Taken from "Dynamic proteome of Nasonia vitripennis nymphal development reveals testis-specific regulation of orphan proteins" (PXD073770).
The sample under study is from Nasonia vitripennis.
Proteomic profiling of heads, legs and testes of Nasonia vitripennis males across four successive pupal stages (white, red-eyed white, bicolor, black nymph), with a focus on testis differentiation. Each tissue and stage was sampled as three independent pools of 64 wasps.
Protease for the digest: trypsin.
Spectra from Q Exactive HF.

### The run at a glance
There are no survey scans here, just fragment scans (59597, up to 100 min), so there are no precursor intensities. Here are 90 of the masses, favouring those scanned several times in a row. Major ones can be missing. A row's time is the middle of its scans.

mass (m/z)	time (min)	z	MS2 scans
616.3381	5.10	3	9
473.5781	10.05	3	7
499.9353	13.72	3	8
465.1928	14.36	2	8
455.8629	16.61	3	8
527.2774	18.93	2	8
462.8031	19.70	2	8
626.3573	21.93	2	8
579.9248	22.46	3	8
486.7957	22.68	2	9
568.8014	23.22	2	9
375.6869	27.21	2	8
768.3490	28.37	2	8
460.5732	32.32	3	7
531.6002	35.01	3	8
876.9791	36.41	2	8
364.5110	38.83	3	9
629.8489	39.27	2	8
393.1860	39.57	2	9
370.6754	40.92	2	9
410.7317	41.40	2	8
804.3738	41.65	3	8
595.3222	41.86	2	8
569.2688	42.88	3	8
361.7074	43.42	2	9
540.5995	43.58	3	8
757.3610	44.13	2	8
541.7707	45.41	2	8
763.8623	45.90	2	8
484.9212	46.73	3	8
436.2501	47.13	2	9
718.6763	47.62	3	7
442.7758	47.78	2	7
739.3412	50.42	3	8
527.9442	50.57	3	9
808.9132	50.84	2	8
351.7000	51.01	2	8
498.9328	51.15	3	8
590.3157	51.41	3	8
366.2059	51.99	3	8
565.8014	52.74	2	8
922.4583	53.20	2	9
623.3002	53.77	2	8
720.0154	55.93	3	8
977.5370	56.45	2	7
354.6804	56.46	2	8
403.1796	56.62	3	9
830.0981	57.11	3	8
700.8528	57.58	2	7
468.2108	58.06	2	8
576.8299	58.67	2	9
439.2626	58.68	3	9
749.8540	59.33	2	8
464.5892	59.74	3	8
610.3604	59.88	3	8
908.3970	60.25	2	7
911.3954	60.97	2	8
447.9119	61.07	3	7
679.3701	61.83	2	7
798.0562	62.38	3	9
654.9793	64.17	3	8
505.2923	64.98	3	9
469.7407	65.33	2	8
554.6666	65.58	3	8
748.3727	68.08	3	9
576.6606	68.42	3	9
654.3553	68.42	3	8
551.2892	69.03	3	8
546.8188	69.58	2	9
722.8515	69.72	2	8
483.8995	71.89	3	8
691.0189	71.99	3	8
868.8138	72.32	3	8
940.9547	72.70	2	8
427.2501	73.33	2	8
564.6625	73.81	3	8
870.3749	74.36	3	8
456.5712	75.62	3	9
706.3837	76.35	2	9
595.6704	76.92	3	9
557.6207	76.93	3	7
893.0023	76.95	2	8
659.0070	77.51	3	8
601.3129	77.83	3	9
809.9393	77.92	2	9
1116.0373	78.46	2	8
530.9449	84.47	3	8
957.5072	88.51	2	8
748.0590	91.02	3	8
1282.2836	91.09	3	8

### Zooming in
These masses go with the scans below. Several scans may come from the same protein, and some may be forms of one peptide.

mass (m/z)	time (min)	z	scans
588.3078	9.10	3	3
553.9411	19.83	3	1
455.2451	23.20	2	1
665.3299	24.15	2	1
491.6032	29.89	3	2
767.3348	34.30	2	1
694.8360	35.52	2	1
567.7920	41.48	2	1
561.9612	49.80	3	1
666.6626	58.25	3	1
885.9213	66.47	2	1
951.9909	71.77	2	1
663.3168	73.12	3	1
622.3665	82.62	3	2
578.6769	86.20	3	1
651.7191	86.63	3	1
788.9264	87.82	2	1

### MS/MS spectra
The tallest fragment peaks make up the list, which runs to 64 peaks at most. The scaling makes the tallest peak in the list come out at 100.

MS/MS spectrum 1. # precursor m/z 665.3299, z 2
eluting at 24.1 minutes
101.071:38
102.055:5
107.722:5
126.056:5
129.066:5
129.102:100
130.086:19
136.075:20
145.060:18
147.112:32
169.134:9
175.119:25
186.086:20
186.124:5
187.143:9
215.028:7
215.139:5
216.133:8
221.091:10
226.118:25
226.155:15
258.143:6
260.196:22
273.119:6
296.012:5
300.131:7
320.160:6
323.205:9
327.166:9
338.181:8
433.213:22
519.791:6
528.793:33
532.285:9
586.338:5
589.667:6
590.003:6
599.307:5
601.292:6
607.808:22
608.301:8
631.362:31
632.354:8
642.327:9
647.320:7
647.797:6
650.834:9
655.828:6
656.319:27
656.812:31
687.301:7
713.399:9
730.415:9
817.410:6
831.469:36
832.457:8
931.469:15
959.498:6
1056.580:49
Assignment: NANVNAHYADLK - 0.99
Protein: DRBM domain-containing protein (A0A7M7IS27)
Assigned peaks: 129.10: y1-H2O, 147.11: y1, 656.81: parent-NH3++, 656.32: parent-H2O++, 260.20: y2, 186.09: b2, 136.08: immonium Y, 130.09: y1-NH3, 931.47: y8, 608.30: y11++, 300.13: b3, 817.41: y7, 599.31: y11-H2O++

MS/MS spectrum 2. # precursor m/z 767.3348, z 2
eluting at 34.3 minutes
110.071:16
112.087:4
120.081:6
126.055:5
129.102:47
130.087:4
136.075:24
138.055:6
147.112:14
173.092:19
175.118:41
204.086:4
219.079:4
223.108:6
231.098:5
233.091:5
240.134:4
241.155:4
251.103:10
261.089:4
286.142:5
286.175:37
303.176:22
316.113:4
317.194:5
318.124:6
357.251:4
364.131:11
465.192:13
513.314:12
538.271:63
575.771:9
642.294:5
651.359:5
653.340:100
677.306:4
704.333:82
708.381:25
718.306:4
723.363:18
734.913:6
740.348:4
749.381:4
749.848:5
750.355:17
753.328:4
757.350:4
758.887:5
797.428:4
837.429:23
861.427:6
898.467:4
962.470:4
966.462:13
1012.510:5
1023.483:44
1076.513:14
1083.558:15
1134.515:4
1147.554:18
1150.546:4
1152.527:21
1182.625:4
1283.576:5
Assignment: YSMEGEEGLPHER - 0.99
Protein: DRBM domain-containing protein (A0A7M7IS27)
Assigned peaks: 538.27: y4, 1023.48: y9, 175.12: y1, 708.38: y6, 136.08: immonium Y, 837.43: y7, 1152.53: y10, 110.07: immonium H, 966.46: y8, 364.13: b3-H2O, 251.10: b2, 223.11: a2, 1283.58: y11, 642.29: y11++, 233.09: b2-H2O, 651.36: y5, 1134.52: y10-H2O, 316.11: int(EGE), 112.09: immonium R-NH3

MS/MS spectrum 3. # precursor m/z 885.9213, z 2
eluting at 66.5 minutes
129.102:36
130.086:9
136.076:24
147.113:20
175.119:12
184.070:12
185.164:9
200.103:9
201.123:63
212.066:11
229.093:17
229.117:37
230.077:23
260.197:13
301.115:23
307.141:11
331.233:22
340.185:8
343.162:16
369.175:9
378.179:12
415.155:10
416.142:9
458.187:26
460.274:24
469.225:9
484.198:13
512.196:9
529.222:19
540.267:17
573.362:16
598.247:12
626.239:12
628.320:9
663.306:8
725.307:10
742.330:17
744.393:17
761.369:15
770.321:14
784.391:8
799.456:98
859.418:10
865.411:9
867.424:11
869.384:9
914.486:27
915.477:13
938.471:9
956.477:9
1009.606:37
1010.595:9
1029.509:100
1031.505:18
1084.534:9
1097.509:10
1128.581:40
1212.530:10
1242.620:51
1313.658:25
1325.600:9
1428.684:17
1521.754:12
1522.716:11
Assignment: DLNDANVDDPELEAIK - 0.99
Protein: RRM domain-containing protein (A0A7M7QKT0)
Assigned peaks: 1029.51: y9, 799.46: y7, 201.12: a2, 1242.62: y11, 1128.58: y10, 229.12: b2, 129.10: y1-H2O, 914.49: y8, 458.19: b4, 1313.66: y12, 460.27: y4, 301.12: int(NDA), 230.08: int(ND), 331.23: y3, 147.11: y1, 529.22: b5, 742.33: b7, 540.27: int(PELEA), 1428.68: y13, 343.16: b3, 573.36: y5, 260.20: y2, 626.24: b6-NH3, 415.16: int(NDAN), 725.31: b7-NH3, 512.20: b5-NH3, 130.09: y1-NH3, 469.23: int(PELE), 340.19: int(PEL)

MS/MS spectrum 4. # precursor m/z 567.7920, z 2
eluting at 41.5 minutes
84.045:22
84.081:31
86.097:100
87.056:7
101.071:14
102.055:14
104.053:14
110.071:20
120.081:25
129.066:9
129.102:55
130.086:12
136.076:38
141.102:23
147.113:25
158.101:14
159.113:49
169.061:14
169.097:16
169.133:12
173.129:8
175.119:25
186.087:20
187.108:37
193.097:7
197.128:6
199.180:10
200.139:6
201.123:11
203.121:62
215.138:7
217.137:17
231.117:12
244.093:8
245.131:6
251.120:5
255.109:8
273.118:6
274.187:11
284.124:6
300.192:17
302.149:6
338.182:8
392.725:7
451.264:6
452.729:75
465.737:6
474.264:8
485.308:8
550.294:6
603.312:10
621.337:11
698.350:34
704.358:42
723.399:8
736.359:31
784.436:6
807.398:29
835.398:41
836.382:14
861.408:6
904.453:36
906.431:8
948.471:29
Assignment: SVIMTEAEVR - 0.90
Protein: Serine/threonine-protein phosphatase (100120879, A0A7M7QI23)
Assigned peaks: 86.10: immonium L/I, 159.11: a2, 704.36: y6, 835.40: y7, 187.11: b2, 175.12: y1, 84.05: immonium E-H2O, 300.19: b3, 169.10: b2-H2O, 104.05: immonium M, 102.06: immonium E, 274.19: y2, 603.31: y5, 474.26: y4, 861.41: b8, 465.74: y8-H2O++

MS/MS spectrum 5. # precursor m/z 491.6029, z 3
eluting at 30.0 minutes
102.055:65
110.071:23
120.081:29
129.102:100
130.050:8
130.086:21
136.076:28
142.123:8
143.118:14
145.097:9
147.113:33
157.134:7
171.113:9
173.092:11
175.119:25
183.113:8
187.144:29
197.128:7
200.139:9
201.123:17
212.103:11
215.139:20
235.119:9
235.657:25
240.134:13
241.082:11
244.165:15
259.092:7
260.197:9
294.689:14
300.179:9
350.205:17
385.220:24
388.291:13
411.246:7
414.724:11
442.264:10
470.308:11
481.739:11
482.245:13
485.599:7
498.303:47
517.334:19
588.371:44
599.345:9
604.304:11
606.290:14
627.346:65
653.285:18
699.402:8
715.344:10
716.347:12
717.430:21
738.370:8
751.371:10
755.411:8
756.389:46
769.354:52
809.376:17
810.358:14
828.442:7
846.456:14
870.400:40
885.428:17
Assignment: VREIEEEAEKLK - 0.99
Protein: RRM domain-containing protein (A0A7M7QKT0)
Assigned peaks: 129.10: y1-H2O, 627.35: b5, 102.06: immonium E, 498.30: b4, 756.39: b6, 588.37: y5, 147.11: y1, 120.08: b2-NH3++, 385.22: b3, 130.09: y1-NH3, 517.33: y4, 350.21: y6-H2O++, 885.43: b7, 846.46: y7, 294.69: y5++, 388.29: y3, 414.72: y7-H2O++, 470.31: a4, 442.26: int(AEKL), 260.20: y2, 738.37: b6-H2O, 699.40: y6-H2O, 485.60: parent-H2O+++, 828.44: y7-H2O

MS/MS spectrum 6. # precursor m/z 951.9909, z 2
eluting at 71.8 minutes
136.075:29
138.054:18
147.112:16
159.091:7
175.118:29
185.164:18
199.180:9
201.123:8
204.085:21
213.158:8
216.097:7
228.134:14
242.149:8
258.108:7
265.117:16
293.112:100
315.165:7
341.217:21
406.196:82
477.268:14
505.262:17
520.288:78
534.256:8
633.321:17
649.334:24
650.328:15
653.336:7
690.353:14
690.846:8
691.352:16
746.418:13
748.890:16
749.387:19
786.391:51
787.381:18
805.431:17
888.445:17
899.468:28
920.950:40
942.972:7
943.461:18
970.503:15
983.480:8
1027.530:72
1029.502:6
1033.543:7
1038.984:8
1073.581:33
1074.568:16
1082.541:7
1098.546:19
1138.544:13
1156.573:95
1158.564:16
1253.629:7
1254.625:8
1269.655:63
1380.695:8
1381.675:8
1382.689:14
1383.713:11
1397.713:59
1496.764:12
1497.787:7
Assignment: YELVQIEGAIHEPTFR at M+1 - 0.99
Protein: DRBM domain-containing protein (A0A7M7IS27)
Assigned peaks: 293.11: b2, 1156.57: y10, 406.20: b3, 520.29: y4, 1027.53: y9, 1269.66: y11, 1397.71: y12, 786.39: y6, 136.08: immonium Y, 175.12: y1, 899.47: y7, 649.33: y5, 341.22: int(LVQ), 749.39: y13++ 13C, 185.16: int(LV-CO), 805.43: y14++, 505.26: b4, 633.32: b5, 265.12: a2, 691.35: y12-NH3++ 13C, 748.89: y13++, 970.50: y8, 477.27: a4, 228.13: int(VQ), 1382.69: b12, 690.35: y12-H2O++, 1138.54: y10-H2O, 746.42: b6, 1496.76: y13, 690.85: y12-NH3++, 242.15: int(QI), 1380.70: y12-NH3, 213.16: int(LV), 1254.63: b11 13C, 942.97: parent-NH3++, 258.11: int(EGA), 1253.63: b11

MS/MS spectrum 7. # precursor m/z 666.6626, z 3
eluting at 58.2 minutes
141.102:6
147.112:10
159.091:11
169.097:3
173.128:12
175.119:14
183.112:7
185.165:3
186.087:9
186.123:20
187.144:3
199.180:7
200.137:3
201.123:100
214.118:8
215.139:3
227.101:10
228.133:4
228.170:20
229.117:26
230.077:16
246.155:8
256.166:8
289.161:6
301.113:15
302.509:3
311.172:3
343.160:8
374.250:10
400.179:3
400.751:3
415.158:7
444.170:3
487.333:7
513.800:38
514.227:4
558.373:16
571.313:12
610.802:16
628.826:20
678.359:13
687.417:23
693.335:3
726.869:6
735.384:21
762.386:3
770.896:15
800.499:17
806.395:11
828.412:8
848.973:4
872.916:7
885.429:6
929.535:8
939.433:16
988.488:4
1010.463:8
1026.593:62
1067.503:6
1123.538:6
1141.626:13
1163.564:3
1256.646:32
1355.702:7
Relative to scan 3, the neutral mass is about 227.14 Da heavier. The peaks in common include that scan's b2 and b3. Moved by the same mass: that scan's y1 to 374.25 (y3 here), y2 to 487.33 (y4 here), y3 to 558.37 (y5 here), y4 to 687.42 (y6 here), y5 to 800.50 (y7 here).
Assignment: DLNDANVDDPELEAIKAR - 0.99
Protein: RRM domain-containing protein (A0A7M7QKT0)
Assigned peaks: 201.12: a2, 1026.59: y9, 513.80: y9++, 1256.65: y11, 229.12: b2, 687.42: y6, 735.38: y13++, 628.83: y11++, 186.12: int(NV-CO), 800.50: y7, 230.08: int(ND), 558.37: y5, 770.90: y14++, 301.11: int(NDA), 175.12: y1, 1141.63: y10, 678.36: y12++, 571.31: y10++, 227.10: int(PE), 374.25: y3, 186.09: int(AN), 828.41: y15++, 214.12: int(NV), 246.16: y2, 343.16: b3, 929.54: y8, 1355.70: y12, 487.33: y4, 415.16: int(NDAN), 885.43: y16++, 726.87: y13-NH3++, 228.13: int(LN), 762.39: y14-NH3++, 400.75: y7++, 400.18: int(DANV), 200.14: int(KA), 444.17: int(NVDD)

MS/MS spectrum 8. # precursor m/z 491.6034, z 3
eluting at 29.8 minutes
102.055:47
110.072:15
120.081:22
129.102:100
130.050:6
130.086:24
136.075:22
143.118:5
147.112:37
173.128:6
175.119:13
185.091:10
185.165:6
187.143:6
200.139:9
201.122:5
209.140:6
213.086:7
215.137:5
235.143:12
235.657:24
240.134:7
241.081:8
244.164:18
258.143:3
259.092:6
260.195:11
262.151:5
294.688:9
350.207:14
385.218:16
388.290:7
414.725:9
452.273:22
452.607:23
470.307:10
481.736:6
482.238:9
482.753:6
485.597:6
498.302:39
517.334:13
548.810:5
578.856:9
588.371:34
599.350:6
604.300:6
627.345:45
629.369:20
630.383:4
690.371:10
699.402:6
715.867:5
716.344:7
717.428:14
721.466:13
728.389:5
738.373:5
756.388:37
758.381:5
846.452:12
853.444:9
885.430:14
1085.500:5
The same precursor as scan 5 and at about the same time. Recurring here: scan 5's b7, y1, y2, y3, y4, y5, y5++ and y7.
Assignment: VREIEEEAEKLK - 0.99
Protein: RRM domain-containing protein (A0A7M7QKT0)
Assigned peaks: 129.10: y1-H2O, 102.06: immonium E, 627.35: b5, 498.30: b4, 756.39: b6, 147.11: y1, 588.37: y5, 130.09: y1-NH3, 120.08: b2-NH3++, 385.22: b3, 885.43: b7, 350.21: y6-H2O++, 517.33: y4, 846.45: y7, 260.20: y2, 470.31: a4, 294.69: y5++, 414.73: y7-H2O++, 241.08: int(EE-H2O), 388.29: y3, 240.13: int(EK-H2O), 599.35: a5, 699.40: y6-H2O, 485.60: parent-H2O+++, 259.09: int(EE), 738.37: b6-H2O, 728.39: a6, 1085.50: b9, 258.14: int(EK)

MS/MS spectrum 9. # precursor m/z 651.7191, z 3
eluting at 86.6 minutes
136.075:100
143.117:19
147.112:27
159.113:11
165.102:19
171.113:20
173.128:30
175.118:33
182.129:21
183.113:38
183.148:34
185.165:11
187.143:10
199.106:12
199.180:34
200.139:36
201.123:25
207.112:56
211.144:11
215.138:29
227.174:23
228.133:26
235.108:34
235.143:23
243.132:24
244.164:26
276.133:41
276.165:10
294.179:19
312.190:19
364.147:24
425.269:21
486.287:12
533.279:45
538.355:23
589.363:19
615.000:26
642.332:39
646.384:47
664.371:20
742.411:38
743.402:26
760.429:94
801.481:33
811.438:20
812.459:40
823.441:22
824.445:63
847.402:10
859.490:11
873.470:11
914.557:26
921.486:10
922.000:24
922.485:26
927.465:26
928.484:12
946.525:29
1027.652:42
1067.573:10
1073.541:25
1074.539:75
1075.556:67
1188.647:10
Assignment: AGVPTLILLESVNGTVLTR - 0.99
Protein: Thioredoxin domain-containing protein (100123772, A0A7M7G839)
Assigned peaks: 760.43: y7, 1075.56: y10, 646.38: y6, 742.41: y7-H2O, 200.14: a3, 175.12: y1, 946.53: y9, 743.40: y7-NH3, 228.13: b3, 538.36: int(PTLIL), 312.19: int(PTL), 294.18: int(PTL-H2O), 589.36: y5, 859.49: y8, 1188.65: y11, 276.17: y2

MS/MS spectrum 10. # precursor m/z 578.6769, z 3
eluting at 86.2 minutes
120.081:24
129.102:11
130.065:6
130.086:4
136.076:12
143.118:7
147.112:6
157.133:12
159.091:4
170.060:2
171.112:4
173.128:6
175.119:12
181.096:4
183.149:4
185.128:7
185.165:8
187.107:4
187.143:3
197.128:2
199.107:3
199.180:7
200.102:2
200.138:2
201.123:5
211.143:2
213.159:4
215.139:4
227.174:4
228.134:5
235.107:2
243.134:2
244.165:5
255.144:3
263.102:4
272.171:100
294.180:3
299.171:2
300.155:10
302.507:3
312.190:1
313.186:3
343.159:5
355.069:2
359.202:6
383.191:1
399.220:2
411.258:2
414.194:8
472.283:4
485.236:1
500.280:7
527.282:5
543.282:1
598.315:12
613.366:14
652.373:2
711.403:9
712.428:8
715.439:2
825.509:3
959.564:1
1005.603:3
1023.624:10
Assignment: ALDVQAIPTLVILDPR - 0.99
Protein: Thioredoxin domain-containing protein (100123772, A0A7M7G839)
Assigned peaks: 272.17: y2, 613.37: y5, 157.13: a2, 598.32: b6, 175.12: y1, 1023.62: y9, 300.16: b3, 711.40: b7, 414.19: int(DVQA), 712.43: y6, 185.17: int(LV-CO), 185.13: b2, 500.28: y4, 199.18: int(IL-CO), 527.28: b5, 228.13: int(VQ), 343.16: int(DVQ), 181.10: int(PT-H2O), 213.16: int(LV), 171.11: int(PT-CO), 183.15: int(IP-CO), 215.14: int(TL), 227.17: int(IL), 294.18: int(IPT-H2O), 313.19: int(QAI), 1005.60: y9-H2O, 199.11: int(PT), 825.51: y7, 187.14: int(TL-CO), 255.14: y2-NH3, 399.22: b4, 299.17: int(VQA), 200.10: int(QA), 197.13: int(TL-H2O), 411.26: int(PTLV), 200.14: int(VQ-CO), 211.14: int(IP), 312.19: int(IPT)

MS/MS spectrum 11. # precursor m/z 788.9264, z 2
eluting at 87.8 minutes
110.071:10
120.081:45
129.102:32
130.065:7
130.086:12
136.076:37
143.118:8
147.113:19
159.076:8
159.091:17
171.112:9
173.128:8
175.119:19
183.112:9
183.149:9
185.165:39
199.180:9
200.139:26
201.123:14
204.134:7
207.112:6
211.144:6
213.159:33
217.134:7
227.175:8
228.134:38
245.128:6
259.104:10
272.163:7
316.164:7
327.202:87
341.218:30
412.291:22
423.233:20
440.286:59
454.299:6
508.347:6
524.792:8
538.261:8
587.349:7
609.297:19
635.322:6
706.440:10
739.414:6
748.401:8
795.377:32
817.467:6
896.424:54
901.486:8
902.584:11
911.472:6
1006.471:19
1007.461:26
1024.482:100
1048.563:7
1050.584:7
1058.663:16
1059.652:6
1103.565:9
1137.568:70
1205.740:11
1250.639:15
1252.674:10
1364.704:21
Assignment: VLNLIQTWADTFR - 0.99
Protein: TOM1-like protein 2 (A0A7M7G7Z7)
Assigned peaks: 1024.48: y8, 327.20: b3, 1137.57: y9, 440.29: b4, 896.42: y7, 120.08: immonium F, 185.17: a2, 228.13: int(LN), 213.16: b2, 795.38: y6, 341.22: int(LNL), 1007.46: y8-NH3, 200.14: int(LN-CO), 412.29: a4, 1364.70: y11, 423.23: y3, 175.12: y1, 609.30: y5, 1006.47: y8-H2O, 159.09: immonium W, 1250.64: y10, 199.18: int(LI-CO), 227.18: int(LI), 538.26: y4, 454.30: int(LNLI)

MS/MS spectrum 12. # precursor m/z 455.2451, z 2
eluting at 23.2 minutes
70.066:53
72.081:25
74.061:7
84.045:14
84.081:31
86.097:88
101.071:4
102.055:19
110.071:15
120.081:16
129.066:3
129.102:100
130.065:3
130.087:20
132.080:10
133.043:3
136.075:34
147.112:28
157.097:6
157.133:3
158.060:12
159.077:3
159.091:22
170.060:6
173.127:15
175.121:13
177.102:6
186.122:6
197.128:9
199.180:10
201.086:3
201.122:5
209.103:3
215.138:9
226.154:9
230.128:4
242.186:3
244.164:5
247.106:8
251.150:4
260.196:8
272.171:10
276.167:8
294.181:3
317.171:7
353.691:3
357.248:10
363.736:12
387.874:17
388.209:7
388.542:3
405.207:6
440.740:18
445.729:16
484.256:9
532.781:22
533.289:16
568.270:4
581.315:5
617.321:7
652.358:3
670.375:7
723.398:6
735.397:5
Assignment: KGAMDIFK - 0.40; else WAETKFK - 0.20; else something else - 0.40
Protein: Sensory neuron membrane protein 1 (100123070, A0A7M7H9K0), if the peptide is right
Assigned peaks for the leading candidate: 129.10: y1-H2O, 86.10: immonium L/I, 84.08: immonium K-NH3, 147.11: y1, 130.09: y1-NH3, 120.08: immonium F, 388.21: b4, 186.12: b2, 294.18: y2

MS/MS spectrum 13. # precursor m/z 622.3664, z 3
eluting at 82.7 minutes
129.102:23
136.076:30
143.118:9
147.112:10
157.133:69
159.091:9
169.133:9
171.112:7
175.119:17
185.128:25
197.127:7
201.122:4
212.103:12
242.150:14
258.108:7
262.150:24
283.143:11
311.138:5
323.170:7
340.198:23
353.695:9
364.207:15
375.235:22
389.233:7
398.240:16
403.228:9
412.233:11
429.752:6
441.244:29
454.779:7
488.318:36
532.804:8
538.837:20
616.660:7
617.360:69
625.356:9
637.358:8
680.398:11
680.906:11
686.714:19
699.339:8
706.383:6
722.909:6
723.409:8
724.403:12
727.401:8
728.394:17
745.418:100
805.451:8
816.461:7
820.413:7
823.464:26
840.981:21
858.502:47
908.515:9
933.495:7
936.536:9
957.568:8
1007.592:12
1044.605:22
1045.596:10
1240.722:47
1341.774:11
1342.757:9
Assignment: ALPNKTPVSVLQELLSR - 0.99
Protein: DRBM domain-containing protein (A0A7M7IS27)
Assigned peaks: 745.42: y6, 157.13: a2, 617.36: y5, 858.50: y7, 1240.72: y11, 488.32: y4, 441.24: int(PNKT), 185.13: b2, 262.15: y2, 340.20: int(PNK), 375.24: y3, 1044.61: y9, 840.98: y15++, 175.12: y1, 728.39: y6-NH3, 364.21: y6-H2O++, 242.15: int(LQ), 212.10: int(PN), 1007.59: b10, 1341.77: y12, 169.13: int(PV-CO), 625.36: b6, 908.52: b9, 957.57: y8, 727.40: y6-H2O, 197.13: int(PV), 258.11: int(QE), 429.75: y7++, 201.12: int(LS)

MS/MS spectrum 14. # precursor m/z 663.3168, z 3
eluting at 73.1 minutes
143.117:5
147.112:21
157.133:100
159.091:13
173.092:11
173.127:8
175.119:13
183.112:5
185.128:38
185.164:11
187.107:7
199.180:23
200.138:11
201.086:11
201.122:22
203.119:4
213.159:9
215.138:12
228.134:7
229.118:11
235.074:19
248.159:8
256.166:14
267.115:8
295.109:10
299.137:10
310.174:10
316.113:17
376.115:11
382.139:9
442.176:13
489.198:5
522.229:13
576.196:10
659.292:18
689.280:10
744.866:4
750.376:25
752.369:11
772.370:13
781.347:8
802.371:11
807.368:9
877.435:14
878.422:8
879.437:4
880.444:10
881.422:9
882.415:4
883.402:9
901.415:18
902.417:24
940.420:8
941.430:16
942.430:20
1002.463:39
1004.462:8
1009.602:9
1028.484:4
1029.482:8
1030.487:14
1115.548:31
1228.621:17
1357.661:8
Assignment: AIAEDMELLTELHNTC[Carbamidomethyl]K - 0.90
Protein: TOM1-like protein 2 (A0A7M7G7Z7)
Assigned peaks: 157.13: a2, 1002.46: y8, 185.13: b2, 1115.55: y9, 902.42: y15++, 147.11: y1, 659.29: y5, 901.42: y7, 316.11: int(AED), 1228.62: y10, 256.17: b3, 522.23: y4, 772.37: y6, 215.14: int(LT), 201.09: int(AE), 802.37: y13++, 173.09: int(AE-CO), 376.12: int(EDM), 883.40: y7-H2O, 1357.66: y11, 489.20: int(DMEL), 744.87: y12++

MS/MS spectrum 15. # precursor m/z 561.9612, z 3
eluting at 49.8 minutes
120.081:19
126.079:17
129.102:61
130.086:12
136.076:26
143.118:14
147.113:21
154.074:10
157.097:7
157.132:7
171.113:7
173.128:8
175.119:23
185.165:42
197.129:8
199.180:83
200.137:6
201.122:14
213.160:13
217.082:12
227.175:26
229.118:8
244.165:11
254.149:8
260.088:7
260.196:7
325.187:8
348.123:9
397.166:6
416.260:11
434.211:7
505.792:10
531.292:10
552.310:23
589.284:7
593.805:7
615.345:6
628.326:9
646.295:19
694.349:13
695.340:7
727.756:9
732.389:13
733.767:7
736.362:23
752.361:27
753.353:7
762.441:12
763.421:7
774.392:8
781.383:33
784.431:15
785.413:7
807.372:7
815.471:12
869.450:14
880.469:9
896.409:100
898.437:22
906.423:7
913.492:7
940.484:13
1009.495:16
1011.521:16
Assignment: VLSEMLAAHSAGLQEK - 0.90
Protein: TOM1-like protein 2 (A0A7M7G7Z7)
Assigned peaks: 129.10: y1-H2O, 185.17: a2, 736.36: y14++, 147.11: y1, 1011.52: y10, 869.45: y8, 732.39: y7, 213.16: b2, 940.48: y9, 130.09: y1-NH3, 628.33: y12++

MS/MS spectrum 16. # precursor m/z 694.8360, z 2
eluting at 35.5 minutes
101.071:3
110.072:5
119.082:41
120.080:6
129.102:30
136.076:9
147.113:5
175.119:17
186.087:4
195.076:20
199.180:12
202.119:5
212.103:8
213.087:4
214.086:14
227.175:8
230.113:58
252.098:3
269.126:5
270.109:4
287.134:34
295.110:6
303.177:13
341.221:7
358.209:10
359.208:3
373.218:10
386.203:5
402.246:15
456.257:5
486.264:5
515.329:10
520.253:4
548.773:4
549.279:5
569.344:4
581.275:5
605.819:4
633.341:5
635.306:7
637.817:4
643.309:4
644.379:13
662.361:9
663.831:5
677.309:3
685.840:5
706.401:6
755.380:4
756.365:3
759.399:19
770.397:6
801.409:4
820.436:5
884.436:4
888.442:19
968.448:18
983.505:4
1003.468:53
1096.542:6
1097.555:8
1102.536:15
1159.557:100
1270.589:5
Assignment: TQGVDEDEIVQR - 0.99
Protein: DRBM domain-containing protein (A0A7M7IS27)
Assigned peaks: 1159.56: y10, 230.11: b2, 1003.47: y8, 287.13: b3, 759.40: y6, 888.44: y7, 175.12: y1, 402.25: y3, 1102.54: y9, 303.18: y2, 358.21: a4, 515.33: y4, 212.10: b2-H2O, 635.31: y11-H2O++, 386.20: b4, 202.12: a2, 1270.59: y11-NH3, 269.13: b3-H2O, 213.09: b2-NH3, 270.11: b3-NH3, 186.09: int(QG), 101.07: immonium Q

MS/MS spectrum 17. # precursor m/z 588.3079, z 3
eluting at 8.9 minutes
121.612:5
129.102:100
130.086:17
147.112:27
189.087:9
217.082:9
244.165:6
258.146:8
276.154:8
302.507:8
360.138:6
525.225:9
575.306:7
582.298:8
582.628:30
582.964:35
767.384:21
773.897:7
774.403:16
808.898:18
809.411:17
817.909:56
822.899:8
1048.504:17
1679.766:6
Assignment: unknown

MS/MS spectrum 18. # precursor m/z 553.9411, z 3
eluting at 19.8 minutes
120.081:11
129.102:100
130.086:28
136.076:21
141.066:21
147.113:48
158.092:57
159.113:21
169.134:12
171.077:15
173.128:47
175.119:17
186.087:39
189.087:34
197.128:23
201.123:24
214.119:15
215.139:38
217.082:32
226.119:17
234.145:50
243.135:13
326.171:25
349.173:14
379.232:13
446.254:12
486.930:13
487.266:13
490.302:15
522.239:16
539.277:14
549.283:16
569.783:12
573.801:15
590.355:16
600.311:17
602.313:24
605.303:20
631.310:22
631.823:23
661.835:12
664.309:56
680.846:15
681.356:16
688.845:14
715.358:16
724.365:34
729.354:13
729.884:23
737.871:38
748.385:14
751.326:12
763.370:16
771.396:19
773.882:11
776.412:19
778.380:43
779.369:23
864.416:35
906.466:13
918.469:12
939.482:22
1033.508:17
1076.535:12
Against scan 1, this peptide measures about 330.16 Da heavier. Recurring here: scan 1's b2 and y1. Moved by the same mass: scan 1's y2 to 590.36 (y5 here).
Assignment: NANVNAHYADLKDSK - 0.99
Protein: DRBM domain-containing protein (A0A7M7IS27)
Assigned peaks: 129.10: y1-H2O, 158.09: a2, 234.15: y2, 147.11: y1, 186.09: b2, 737.87: y13++, 130.09: y1-NH3, 939.48: y8, 631.31: y11++, 136.08: immonium Y, 776.41: y7, 590.36: y5, 680.85: y12++, 349.17: y3, 729.35: y13-NH3++, 1076.54: y9

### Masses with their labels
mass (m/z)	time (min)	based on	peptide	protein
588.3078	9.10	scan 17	not assigned	-
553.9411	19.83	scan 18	NANVNAHYADLKDSK	DRBM domain-containing protein (A0A7M7IS27)
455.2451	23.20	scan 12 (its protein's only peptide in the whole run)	KGAMDIFK (only a guess)	Sensory neuron membrane protein 1 (A0A7M7H9K0), if the peptide is right (rests on one peptide)
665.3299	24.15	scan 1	NANVNAHYADLK	DRBM domain-containing protein (A0A7M7IS27)
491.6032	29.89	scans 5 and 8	VREIEEEAEKLK	RRM domain-containing protein (A0A7M7QKT0)
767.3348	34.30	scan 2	YSMEGEEGLPHER	DRBM domain-containing protein (A0A7M7IS27)
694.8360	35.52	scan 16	TQGVDEDEIVQR	DRBM domain-containing protein (A0A7M7IS27)
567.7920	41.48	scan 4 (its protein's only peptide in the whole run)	SVIMTEAEVR	Serine/threonine-protein phosphatase (A0A7M7QI23) (rests on one peptide)
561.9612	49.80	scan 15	VLSEMLAAHSAGLQEK	TOM1-like protein 2 (A0A7M7G7Z7)
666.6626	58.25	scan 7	DLNDANVDDPELEAIKAR	RRM domain-containing protein (A0A7M7QKT0)
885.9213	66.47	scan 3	DLNDANVDDPELEAIK	RRM domain-containing protein (A0A7M7QKT0)
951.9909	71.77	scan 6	YELVQIEGAIHEPTFR at M+1	DRBM domain-containing protein (A0A7M7IS27)
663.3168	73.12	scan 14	AIAEDMELLTELHNTC[Carbamidomethyl]K	TOM1-like protein 2 (A0A7M7G7Z7)
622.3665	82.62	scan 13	ALPNKTPVSVLQELLSR	DRBM domain-containing protein (A0A7M7IS27)
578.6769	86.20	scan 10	ALDVQAIPTLVILDPR	Thioredoxin domain-containing protein (A0A7M7G839)
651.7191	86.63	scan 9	AGVPTLILLESVNGTVLTR	Thioredoxin domain-containing protein (A0A7M7G839)
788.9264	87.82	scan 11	VLNLIQTWADTFR	TOM1-like protein 2 (A0A7M7G7Z7)

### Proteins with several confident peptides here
- Scans 1, 2, 6, 13, 16 and 18: 6 peptides of DRBM domain-containing protein (A0A7M7IS27). These scans cover residues 72-88, 95-110, 204-216 and 259-285 of its 403 residues.
- Scans 3, 5, 7 and 8: 3 peptides of RRM domain-containing protein (A0A7M7QKT0). These scans cover residues 36-65 of its 229 residues.
- Scans 9 and 10: 2 peptides of Thioredoxin domain-containing protein (100123772, A0A7M7G839). These scans cover residues 170-188 and 314-329 of its 495 residues.
- Scans 11, 14 and 15: 3 peptides of TOM1-like protein 2 (A0A7M7G7Z7). These scans cover residues 121-133, 251-266 and 271-287 of its 517 residues.